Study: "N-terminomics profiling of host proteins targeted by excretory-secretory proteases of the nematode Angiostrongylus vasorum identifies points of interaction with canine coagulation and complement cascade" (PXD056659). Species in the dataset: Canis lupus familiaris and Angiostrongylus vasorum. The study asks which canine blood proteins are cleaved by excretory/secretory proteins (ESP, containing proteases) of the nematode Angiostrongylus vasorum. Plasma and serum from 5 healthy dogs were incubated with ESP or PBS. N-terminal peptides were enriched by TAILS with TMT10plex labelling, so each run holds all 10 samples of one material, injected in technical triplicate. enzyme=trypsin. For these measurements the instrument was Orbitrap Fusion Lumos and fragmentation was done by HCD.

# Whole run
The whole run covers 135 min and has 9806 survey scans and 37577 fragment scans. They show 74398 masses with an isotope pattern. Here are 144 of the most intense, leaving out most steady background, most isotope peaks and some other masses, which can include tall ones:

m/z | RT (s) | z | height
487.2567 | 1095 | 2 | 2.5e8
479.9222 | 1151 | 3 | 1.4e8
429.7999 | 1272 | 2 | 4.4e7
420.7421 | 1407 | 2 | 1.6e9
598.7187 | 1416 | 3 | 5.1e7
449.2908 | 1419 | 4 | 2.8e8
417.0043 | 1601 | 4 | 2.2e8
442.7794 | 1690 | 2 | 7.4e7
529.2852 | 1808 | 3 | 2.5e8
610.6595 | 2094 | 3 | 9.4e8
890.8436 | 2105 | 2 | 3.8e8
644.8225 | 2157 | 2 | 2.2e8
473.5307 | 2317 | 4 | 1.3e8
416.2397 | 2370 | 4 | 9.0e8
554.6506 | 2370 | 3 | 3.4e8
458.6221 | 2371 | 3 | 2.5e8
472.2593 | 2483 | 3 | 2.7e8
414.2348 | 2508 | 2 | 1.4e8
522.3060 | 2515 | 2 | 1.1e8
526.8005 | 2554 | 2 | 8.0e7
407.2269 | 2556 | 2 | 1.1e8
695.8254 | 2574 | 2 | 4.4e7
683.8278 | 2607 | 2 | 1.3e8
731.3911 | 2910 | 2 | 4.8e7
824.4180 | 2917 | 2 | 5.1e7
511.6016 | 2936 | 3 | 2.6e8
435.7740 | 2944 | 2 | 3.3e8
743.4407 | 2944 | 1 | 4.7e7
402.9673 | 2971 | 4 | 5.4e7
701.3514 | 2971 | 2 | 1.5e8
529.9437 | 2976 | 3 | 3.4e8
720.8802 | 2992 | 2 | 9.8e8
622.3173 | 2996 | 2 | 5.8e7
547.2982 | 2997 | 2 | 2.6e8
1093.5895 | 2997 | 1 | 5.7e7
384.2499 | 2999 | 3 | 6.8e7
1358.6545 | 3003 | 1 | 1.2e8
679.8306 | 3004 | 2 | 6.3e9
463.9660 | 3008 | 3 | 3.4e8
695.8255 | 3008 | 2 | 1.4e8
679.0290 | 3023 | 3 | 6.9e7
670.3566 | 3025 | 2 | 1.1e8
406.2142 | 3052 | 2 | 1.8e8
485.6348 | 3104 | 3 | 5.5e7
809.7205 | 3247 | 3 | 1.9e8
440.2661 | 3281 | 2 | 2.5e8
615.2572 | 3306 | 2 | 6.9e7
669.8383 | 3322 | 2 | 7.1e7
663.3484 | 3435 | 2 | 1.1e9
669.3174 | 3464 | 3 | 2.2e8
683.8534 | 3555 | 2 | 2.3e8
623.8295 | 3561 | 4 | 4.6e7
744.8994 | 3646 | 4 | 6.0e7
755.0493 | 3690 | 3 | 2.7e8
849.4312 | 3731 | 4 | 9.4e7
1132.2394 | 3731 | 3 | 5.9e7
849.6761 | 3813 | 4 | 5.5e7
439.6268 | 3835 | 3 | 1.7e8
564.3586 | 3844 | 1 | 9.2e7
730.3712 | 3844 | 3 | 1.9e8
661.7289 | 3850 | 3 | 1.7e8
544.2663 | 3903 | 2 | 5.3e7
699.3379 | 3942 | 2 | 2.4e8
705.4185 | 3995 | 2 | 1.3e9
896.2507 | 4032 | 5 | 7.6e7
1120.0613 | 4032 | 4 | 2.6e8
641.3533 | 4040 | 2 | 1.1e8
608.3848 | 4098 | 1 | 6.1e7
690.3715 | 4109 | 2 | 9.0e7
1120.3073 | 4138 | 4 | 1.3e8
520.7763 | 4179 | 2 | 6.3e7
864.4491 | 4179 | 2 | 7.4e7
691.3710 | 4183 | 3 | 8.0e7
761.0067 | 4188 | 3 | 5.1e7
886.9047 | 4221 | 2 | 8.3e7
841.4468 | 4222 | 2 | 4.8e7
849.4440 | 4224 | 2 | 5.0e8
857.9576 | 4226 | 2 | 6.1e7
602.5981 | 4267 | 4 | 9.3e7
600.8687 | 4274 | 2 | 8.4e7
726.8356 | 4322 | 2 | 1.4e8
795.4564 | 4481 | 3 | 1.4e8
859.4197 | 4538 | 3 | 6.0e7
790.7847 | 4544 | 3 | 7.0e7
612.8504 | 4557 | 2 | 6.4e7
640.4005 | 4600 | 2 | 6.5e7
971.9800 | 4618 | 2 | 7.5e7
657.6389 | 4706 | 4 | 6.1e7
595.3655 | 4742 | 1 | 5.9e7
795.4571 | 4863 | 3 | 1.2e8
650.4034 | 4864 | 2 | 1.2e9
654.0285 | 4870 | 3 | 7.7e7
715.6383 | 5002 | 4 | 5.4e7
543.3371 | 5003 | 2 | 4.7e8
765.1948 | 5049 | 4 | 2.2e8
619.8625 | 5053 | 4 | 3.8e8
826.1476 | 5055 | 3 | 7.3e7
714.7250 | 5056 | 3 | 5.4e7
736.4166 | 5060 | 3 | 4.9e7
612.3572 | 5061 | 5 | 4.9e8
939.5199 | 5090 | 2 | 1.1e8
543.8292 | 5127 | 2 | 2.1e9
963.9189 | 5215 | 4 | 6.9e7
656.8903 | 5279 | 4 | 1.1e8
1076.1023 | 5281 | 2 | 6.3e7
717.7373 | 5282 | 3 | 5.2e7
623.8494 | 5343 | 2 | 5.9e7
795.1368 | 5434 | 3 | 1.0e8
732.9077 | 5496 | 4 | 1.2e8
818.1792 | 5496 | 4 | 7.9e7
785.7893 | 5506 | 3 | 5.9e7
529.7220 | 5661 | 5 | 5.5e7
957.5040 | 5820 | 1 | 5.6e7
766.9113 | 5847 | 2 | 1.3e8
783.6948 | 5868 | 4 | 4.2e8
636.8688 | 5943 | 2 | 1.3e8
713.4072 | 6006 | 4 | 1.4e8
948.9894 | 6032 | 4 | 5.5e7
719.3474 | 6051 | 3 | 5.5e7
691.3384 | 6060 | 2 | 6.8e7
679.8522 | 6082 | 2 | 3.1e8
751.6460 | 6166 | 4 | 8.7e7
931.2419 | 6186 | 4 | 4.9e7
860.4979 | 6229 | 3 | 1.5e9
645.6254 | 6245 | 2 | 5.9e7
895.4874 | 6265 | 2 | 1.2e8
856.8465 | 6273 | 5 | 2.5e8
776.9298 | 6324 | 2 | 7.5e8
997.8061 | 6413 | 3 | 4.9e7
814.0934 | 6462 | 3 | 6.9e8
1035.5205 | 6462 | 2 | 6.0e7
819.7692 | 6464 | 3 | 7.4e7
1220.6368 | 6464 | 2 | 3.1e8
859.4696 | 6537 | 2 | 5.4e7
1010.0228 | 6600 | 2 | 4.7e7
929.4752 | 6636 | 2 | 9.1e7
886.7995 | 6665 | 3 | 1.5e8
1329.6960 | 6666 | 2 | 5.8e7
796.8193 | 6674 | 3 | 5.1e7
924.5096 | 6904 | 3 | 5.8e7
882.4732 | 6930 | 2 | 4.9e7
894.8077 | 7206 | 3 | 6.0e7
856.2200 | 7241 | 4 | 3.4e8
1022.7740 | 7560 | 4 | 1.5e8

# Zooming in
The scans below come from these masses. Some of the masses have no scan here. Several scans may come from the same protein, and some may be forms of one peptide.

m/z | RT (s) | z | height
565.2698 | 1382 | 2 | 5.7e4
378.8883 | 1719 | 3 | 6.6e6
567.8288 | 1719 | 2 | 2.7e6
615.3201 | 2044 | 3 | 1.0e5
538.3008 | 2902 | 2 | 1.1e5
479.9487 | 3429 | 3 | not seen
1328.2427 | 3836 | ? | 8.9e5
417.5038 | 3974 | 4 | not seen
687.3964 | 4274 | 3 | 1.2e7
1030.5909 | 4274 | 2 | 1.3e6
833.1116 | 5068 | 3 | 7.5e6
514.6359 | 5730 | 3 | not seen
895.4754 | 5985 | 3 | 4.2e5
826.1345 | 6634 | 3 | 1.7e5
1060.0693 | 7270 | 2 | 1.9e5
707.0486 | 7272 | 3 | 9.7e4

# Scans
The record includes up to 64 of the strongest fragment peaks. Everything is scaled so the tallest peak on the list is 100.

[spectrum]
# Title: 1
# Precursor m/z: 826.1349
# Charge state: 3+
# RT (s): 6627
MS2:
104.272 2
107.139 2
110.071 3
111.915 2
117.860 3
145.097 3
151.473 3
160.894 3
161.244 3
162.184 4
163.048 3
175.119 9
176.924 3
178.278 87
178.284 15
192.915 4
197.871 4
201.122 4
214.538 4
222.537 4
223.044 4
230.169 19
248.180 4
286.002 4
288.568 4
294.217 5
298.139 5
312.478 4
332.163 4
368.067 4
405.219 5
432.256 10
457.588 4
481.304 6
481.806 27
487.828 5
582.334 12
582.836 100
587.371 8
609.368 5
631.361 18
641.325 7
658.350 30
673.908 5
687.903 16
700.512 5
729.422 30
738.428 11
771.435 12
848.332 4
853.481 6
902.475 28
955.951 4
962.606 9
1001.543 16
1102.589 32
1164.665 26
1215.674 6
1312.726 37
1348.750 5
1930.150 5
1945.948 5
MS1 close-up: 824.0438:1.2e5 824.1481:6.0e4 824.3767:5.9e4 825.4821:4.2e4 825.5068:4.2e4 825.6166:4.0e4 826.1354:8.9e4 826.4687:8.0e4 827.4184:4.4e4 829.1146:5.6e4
Identified fragments:
ion	m/z
y1+ +R	175.119
y4+ +AVS	432.256
y6+ +PE	658.350
y7+ +I	771.435
y8+ +M	902.475
y9+ +V	1001.543
y10+ +T	1102.589
y11+ +I	1215.674
y12+ +P	1312.726
b1++ +(+229.16)-K(+229.16)	294.217
b2+ +L	700.512
b4+ +FD	962.606
b4++	481.806
b6+ +SD	1164.665
b6++	582.836
b7++ +P	631.361
b8++ +I	687.903
b9++ +T	738.428
b11++ +VM	853.481
y6-NH3+	641.325
b9-H2O++	729.422
internal TV	201.122
internal PEA	298.139
internal TVM	332.163
cleaved tag	230.169
Proposed peptide: (+229.16)-K(+229.16)LFDSDPITVMIPEAVSR
Chance of being right: 99%
Protein: Clusterin (CLU, P25473, Canis lupus)

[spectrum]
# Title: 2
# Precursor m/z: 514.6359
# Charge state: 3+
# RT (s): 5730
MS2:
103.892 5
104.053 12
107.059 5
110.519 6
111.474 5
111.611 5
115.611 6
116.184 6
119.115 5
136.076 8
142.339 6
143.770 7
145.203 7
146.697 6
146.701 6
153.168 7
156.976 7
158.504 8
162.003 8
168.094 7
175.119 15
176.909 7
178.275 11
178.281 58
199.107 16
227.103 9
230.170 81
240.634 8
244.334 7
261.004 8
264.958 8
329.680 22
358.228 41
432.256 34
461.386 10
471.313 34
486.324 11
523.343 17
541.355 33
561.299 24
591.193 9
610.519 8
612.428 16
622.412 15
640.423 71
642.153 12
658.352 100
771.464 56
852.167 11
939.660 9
Against scan 1, the neutral mass is about 934.50 Da lighter. The peaks in common include scan 1's y1+, y4+ and y6+.
Identified fragments:
ion	m/z
y1+ +R	175.119
y4+ +AVS	432.256
y5+ +E	561.299
y6+ +P	658.352
y6++	329.680
b3+ +(+229.16)-PIT	541.355
b4+ +V	640.423
b5+ +M	771.464
b3-H2O+	523.343
b4-H2O+	622.412
a4+	612.428
internal PE-CO	199.107
internal PE	227.103
immonium M	104.053
cleaved tag	230.170
Proposed peptide: (+229.16)-PITVMIPEAVSR
Chance of being right: 99%
Protein: Clusterin (CLU, P25473, Canis lupus)

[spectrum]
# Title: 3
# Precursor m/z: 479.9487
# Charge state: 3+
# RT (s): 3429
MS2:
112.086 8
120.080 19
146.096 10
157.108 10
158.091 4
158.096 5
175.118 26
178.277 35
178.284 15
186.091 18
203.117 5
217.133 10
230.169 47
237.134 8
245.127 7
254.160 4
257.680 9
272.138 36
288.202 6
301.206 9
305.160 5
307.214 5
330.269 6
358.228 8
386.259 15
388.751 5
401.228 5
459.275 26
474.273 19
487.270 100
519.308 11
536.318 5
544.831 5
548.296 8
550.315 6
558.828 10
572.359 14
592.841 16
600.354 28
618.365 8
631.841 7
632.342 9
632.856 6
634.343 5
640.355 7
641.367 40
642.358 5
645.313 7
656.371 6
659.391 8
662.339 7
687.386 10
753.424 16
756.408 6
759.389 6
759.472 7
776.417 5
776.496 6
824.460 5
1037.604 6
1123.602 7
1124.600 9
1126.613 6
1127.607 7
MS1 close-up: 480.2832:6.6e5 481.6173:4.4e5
Identified fragments:
ion	m/z
y1+ +R	175.118
y4+ +PK(+229.16)F	776.496
y4++	388.751
y6+ +FN	1037.604
y6++	519.308
y7++ +F	592.841
y8++ +P	641.367
b2+ +RP	254.160
b3+ +F	401.228
b4+ +F	548.296
b5+ +N	662.339
b6+ +P	759.389
b7++ +K(+229.16)	558.828
y1-H2O+	157.108
y1-NH3+	158.091
y2-NH3+	305.160
y4-NH3+	759.472
y8-NH3++	632.856
b2-NH3+	237.134
b5-NH3+	645.313
b7-NH3++	550.315
a5+	634.343
precursor-NH3+++	474.273
immonium R-NH3	112.086
immonium F	120.080
cleaved tag	230.169
Proposed peptide: RPFFNPK(+229.16)FR
Chance of being right: 99%
Protein: Clusterin (CLU, P25473, Canis lupus)

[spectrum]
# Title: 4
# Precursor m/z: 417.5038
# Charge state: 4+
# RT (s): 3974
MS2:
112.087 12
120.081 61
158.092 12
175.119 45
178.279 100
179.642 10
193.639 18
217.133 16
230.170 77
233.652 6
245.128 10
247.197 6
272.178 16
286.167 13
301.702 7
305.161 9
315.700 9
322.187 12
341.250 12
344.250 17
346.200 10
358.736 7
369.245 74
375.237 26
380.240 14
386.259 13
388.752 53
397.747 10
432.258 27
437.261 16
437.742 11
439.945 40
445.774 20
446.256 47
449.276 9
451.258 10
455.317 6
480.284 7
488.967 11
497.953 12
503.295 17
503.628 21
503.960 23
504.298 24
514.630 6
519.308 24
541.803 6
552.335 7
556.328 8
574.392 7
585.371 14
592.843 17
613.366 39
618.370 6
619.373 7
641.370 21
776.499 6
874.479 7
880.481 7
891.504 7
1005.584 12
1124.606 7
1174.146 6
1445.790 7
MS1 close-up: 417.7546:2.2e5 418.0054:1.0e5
Relative to scan 3, the neutral mass is about 229.16 Da heavier. The peaks in common include that scan's y1+, y4+, y4++, y6++, y7++ and y8++. Shifted by that mass: that scan's b5+ to 891.504.
Identified fragments:
ion	m/z
y1+ +R	175.119
y2+ +F	322.187
y4+ +PK(+229.16)	776.499
y4++	388.752
y5++ +N	445.774
y6++ +F	519.308
y7++ +F	592.843
y8++ +P	641.370
b1++ +(+229.16)-R	193.639
b3++ +PF	315.700
b5+ +FN	891.504
b5++	446.256
b7+++ +PK(+229.16)	449.276
y1-NH3+	158.092
y2-NH3+	305.161
y4-NH3++	380.240
y5-NH3++	437.261
b2-NH3++	233.652
b3-NH3+	613.366
b5-NH3+	874.479
b5-NH3++	437.742
immonium R-NH3	112.087
immonium F	120.081
cleaved tag	230.170
Proposed peptide: (+229.16)-RPFFNPK(+229.16)FR
Chance of being right: 99%
Protein: Clusterin (CLU, P25473, Canis lupus)

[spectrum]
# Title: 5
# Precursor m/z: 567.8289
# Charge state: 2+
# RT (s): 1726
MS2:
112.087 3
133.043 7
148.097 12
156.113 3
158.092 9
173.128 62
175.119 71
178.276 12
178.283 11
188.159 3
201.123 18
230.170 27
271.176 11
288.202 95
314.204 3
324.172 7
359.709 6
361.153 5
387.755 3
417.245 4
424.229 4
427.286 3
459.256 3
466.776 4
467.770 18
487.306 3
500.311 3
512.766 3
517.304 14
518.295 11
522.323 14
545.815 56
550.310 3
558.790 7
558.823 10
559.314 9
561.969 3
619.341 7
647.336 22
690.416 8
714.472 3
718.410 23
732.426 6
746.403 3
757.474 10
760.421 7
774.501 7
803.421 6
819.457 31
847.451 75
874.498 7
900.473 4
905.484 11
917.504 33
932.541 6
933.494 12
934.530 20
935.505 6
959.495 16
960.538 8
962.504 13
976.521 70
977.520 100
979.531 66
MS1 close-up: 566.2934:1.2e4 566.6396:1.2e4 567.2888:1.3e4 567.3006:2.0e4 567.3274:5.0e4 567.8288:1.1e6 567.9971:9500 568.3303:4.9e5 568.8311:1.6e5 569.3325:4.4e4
Identified fragments:
ion	m/z
y1+ +R	175.119
y2+ +I	288.202
y3+ +E	417.245
y4+ +K(+229.16)	774.501
y4++	387.755
y5+ +C(+57.02)	934.530
y5++	467.770
y6++ +V	517.304
b2+ +TV	201.123
b3+ +C(+57.02)	361.153
b4+ +K(+229.16)	718.410
b4++	359.709
b5+ +E	847.451
b5++	424.229
b6+ +I	960.538
y1-NH3+	158.092
y2-NH3+	271.176
y4-NH3+	757.474
y5-NH3+	917.504
y5-NH3++	459.256
a2+	173.128
a4+	690.416
a5+	819.457
a6+	932.541
precursor-H2O++	558.823
precursor-NH3++	559.314
internal K(+229.16)E	487.306
internal C(+57.02)K(+229.16)	518.295
internal C(+57.02)K(+229.16)E	647.336
internal VC(+57.02)K(+229.16)E	746.403
internal C(+57.02)K(+229.16)EI	760.421
immonium R-NH3	112.087
immonium C(cam)	133.043
cleaved tag	230.170
Proposed peptide: TVC(+57.02)K(+229.16)EIR
Chance of being right: 99%
Protein: Clusterin (CLU, P25473, Canis lupus)

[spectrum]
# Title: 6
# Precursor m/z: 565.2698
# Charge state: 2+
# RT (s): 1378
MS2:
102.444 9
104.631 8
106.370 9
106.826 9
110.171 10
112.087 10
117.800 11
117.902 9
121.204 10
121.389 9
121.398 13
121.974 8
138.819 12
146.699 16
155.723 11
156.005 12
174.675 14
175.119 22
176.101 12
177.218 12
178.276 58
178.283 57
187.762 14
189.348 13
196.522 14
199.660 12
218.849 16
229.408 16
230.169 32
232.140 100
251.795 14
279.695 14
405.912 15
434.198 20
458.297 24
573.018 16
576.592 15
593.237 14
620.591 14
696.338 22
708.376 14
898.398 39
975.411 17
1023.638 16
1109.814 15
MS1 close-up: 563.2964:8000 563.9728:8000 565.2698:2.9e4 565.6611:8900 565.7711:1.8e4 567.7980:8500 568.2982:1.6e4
Identified fragments:
ion	m/z
y1+ +R	175.119
y2+ +G	232.140
y4+ +SD	434.198
b4+	696.338
b6+ +SD	898.398
immonium R-NH3	112.087
cleaved tag	230.169
Proposed peptide: (+229.16)-SYTDSDGR
Chance of being right: 35%
Protein: hydroxyisourate hydrolase (LOC489647, A0A8C0MZB2, Canis lupus), if the peptide is right

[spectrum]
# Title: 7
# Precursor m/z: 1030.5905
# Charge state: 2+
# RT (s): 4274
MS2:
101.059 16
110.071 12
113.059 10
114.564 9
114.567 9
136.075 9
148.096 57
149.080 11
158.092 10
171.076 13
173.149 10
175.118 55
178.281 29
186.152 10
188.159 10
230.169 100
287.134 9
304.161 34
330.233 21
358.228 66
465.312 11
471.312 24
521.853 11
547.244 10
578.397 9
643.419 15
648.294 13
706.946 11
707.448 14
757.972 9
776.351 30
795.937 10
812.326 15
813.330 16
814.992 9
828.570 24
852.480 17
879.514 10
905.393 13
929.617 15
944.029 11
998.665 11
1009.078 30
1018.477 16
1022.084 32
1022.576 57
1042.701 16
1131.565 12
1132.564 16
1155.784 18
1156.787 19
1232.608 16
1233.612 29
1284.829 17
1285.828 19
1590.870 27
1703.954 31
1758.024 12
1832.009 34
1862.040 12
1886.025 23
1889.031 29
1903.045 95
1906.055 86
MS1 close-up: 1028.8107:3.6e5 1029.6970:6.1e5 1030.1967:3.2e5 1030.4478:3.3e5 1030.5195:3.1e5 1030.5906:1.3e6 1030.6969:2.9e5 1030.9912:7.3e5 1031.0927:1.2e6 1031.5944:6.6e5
Identified fragments:
ion	m/z
y1+ +R	175.118
y2+ +E	304.161
y4+ +NE	547.244
y5+ +T	648.294
y6+ +Q	776.351
y7+ +E	905.393
y8+ +I	1018.477
y9+ +L	1131.565
y10+ +T	1232.608
b1+ +(+229.16)-Q	358.228
b2+ +I	471.312
b3+ +K(+229.16)	828.570
b4+ +T	929.617
b5+ +L	1042.701
b6+ +I	1155.784
b6++	578.397
b7+ +E	1284.829
b8++ +Q	706.946
y1-NH3+	158.092
y2-NH3+	287.134
a1+	330.233
precursor-NH3++	1022.084
cleaved tag	230.169
b8++ iso1	707.448
y9+ iso1	1132.564
b6+ iso1	1156.787
b7+ iso1	1285.828
Proposed peptide: (+229.16)-QIK(+229.16)TLIEQTNEER
Chance of being right: 99%
Protein: Clusterin (CLU, P25473, Canis lupus)

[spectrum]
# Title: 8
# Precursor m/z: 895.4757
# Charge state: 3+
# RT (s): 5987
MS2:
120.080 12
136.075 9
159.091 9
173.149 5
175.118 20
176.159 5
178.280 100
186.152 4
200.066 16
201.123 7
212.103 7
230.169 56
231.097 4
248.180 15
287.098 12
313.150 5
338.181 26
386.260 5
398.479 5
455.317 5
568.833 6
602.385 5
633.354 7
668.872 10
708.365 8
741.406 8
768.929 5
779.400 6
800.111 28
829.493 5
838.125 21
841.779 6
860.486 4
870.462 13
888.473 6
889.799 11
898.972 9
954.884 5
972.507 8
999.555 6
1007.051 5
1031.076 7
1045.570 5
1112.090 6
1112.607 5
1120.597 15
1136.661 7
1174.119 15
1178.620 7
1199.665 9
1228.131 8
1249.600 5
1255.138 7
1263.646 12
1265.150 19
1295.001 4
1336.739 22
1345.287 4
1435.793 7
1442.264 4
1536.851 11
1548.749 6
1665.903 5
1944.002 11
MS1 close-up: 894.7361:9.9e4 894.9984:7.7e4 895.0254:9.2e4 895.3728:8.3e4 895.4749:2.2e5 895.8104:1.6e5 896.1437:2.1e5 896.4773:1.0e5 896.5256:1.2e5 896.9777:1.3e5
Identified fragments:
ion	m/z
y1+ +R	175.118
y2+ +Y	338.181
y5+ +LQE	708.365
y6+ +A	779.400
y7+ +K(+229.16)	1136.661
y7++	568.833
y8++ +E	633.354
y9+ +A	1336.739
y9++	668.872
y10+ +V	1435.793
y11+ +T	1536.851
y11++	768.929
y12+ +E	1665.903
y13++ +M	898.972
y14+ +F	1944.002
y14++	972.507
b4+	741.406
b5+ +F	888.473
b8+ +MET	1249.600
b11+ +VAE	1548.749
b14++ +K(+229.16)AL	1045.570
b16++ +QE	1174.119
b5-H2O+	870.462
a5+	860.486
precursor-NH3+++	889.799
immonium F	120.080
immonium Y	136.075
cleaved tag	230.169
Proposed peptide: (+229.16)-NNP(+15.99)K(+42.01)FMETVAEK(+229.16)ALQEYR
Chance of being right: 99%
Protein: Clusterin (CLU, P25473, Canis lupus)

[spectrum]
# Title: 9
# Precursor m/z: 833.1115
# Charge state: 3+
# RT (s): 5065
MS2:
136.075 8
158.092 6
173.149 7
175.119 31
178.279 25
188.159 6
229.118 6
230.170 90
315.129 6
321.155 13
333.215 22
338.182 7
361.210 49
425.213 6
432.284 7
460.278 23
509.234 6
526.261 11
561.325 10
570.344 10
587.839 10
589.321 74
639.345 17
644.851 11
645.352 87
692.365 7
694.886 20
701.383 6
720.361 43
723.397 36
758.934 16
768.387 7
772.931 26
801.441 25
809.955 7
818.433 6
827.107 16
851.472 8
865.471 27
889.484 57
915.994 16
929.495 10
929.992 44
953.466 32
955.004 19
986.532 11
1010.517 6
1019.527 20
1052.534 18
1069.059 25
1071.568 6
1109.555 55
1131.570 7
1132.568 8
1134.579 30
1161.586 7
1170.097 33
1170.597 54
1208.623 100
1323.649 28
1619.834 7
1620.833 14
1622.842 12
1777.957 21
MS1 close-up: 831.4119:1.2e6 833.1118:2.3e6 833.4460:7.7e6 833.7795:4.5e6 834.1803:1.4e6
Identified fragments:
ion	m/z
y1+ +R	175.119
y2+ +Y	338.182
y3+ +S	425.213
y4+ +T	526.261
y5+ +I	639.345
y6+ +E	768.387
y8+ +GQ	953.466
y9+ +V	1052.534
y10+ +G	1109.555
y11+ +V	1208.623
y12+ +D	1323.649
y14+ +PK(+229.16)	1777.957
y14++	889.484
y15++ +M	955.004
y16++ +E	1019.527
y17++ +V	1069.059
b1+ +(+229.16)-M	361.210
b2+ +V	460.278
b3+ +E	589.321
b4+ +M	720.361
b6++ +PK(+229.16)	587.839
b7++ +D	645.352
b8++ +V	694.886
b9++ +G	723.397
b10++ +V	772.931
b11++ +G	801.441
b12++ +Q	865.471
b13++ +E	929.992
b14++ +I	986.532
y1-NH3+	158.092
y2-NH3+	321.155
y4-NH3+	509.234
y16-H2O++	1010.517
b16-H2O++	1071.568
a1+	333.215
a2+	432.284
a3+	561.325
a4+	692.365
precursor-H2O+++	827.107
internal VE	229.118
internal GQE	315.129
internal PK(+229.16)D	570.344
internal MPK(+229.16)D	701.383
immonium Y	136.075
cleaved tag	230.170
Proposed peptide: (+229.16)-MVEMPK(+229.16)DVGVGQEITSYR
Chance of being right: 99%
Protein: hydroxyisourate hydrolase (LOC489647, A0A8C0MZB2, Canis lupus)

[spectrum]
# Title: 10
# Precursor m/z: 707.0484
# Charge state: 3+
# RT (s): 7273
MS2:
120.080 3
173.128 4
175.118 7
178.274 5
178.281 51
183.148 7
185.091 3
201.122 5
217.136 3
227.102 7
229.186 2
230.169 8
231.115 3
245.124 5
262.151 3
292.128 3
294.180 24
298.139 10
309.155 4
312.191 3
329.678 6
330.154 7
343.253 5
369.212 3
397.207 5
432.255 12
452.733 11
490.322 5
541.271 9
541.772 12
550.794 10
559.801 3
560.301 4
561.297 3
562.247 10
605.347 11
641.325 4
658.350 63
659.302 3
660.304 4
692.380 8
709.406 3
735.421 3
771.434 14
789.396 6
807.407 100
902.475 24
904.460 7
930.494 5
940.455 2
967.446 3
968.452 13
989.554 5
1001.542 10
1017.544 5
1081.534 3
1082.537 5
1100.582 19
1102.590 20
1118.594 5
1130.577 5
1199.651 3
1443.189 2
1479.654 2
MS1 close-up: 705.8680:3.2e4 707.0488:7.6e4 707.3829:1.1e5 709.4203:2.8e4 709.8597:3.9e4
Compared with scan 1, this peptide measures about 357.26 Da lighter. The peaks in common include scan 1's y1+, y4+, y6+, y7+, y8+, y9+ and y10+. Shifted by that mass: scan 1's b2+ to 343.253 (b1+ here), b4+ to 605.347 (b3+ here), b6+ to 807.407 (b5+ here).
Identified fragments:
ion	m/z
y1+ +R	175.118
y2+ +S	262.151
y4+ +AV	432.255
y5+ +E	561.297
y6+ +P	658.350
y6++	329.678
y7+ +I	771.434
y8+ +M	902.475
y9+ +V	1001.542
y10+ +T	1102.590
b1+ +(+229.16)-L	343.253
b2+ +F	490.322
b3+ +D	605.347
b4+ +S	692.380
b5+ +D	807.407
b6+ +P	904.460
b7+ +I	1017.544
b8+ +T	1118.594
y2-NH3+	245.124
y6-NH3+	641.325
b5-H2O+	789.396
b8-H2O+	1100.582
b9-H2O+	1199.651
a7+	989.554
internal TV-CO	173.128
internal TV	201.122
internal PE	227.102
internal VM	231.115
internal PIT-H2O	294.180
internal PEA	298.139
internal PIT	312.191
internal PEAV	397.207
immonium F	120.080
cleaved tag	230.169
Proposed peptide: (+229.16)-LFDSDPITVMIPEAVSR
Chance of being right: 99%
Protein: Clusterin (CLU, P25473, Canis lupus)

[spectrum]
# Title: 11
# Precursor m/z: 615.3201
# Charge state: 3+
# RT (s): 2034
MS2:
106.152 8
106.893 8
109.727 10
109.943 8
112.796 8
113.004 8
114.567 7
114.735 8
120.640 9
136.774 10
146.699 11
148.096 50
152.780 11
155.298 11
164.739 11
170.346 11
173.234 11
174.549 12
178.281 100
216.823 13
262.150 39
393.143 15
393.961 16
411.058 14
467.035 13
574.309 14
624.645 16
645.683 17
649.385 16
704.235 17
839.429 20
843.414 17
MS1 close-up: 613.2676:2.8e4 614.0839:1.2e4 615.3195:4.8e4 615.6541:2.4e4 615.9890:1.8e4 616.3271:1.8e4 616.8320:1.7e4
Identified fragments: none made
Proposed peptide: unassigned

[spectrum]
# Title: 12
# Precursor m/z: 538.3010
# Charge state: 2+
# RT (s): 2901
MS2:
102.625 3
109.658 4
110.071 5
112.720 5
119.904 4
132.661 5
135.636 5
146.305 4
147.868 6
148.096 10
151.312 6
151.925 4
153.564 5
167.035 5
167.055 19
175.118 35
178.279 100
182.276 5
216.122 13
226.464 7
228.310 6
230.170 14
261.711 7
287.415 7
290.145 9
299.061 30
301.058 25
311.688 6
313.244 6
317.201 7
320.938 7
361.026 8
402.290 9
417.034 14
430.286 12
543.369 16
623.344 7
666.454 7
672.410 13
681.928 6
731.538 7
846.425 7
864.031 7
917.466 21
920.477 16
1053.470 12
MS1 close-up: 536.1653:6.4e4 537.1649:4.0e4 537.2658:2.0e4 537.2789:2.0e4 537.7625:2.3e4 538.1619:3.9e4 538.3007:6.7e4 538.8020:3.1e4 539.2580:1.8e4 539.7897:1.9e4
Identified fragments:
ion	m/z
y1+ +R	175.118
y2+ +D	290.145
b1+ +(+229.16)-S	317.201
b2+ +L	430.286
b3+ +L	543.369
b4+ +E	672.410
a2+	402.290
cleaved tag	230.170
Proposed peptide: (+229.16)-SLLENDR
Chance of being right: 98%
Protein: Clusterin (CLU, P25473, Canis lupus)

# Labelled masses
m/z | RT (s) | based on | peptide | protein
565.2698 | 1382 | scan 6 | (+229.16)-SYTDSDGR (only a guess) | hydroxyisourate hydrolase (A0A8C0MZB2), if the peptide is right
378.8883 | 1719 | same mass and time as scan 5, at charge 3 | TVC(+57.02)K(+229.16)EIR | CLU
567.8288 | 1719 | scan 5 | TVC(+57.02)K(+229.16)EIR | CLU
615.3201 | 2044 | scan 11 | unlabelled | -
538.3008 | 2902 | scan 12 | (+229.16)-SLLENDR | CLU
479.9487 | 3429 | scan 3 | RPFFNPK(+229.16)FR | CLU
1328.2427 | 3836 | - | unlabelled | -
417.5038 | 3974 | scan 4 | (+229.16)-RPFFNPK(+229.16)FR | CLU
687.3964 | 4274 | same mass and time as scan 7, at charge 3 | (+229.16)-QIK(+229.16)TLIEQTNEER | CLU
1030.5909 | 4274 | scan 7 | (+229.16)-QIK(+229.16)TLIEQTNEER | CLU
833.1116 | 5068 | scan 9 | (+229.16)-MVEMPK(+229.16)DVGVGQEITSYR | hydroxyisourate hydrolase (A0A8C0MZB2)
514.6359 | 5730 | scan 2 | (+229.16)-PITVMIPEAVSR | CLU
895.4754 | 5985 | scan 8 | (+229.16)-NNP(+15.99)K(+42.01)FMETVAEK(+229.16)ALQEYR | CLU
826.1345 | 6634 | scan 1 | (+229.16)-K(+229.16)LFDSDPITVMIPEAVSR | CLU
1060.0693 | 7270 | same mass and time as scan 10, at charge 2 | (+229.16)-LFDSDPITVMIPEAVSR | CLU
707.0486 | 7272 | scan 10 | (+229.16)-LFDSDPITVMIPEAVSR | CLU

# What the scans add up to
- Scans 1, 2, 3, 4, 5, 7, 8, 10 and 12: 8 peptides of Clusterin (CLU, P25473, Canis lupus). These scans cover residues 55-67, 161-167, 215-223, 279-285 and 404-439 of its 445 residues.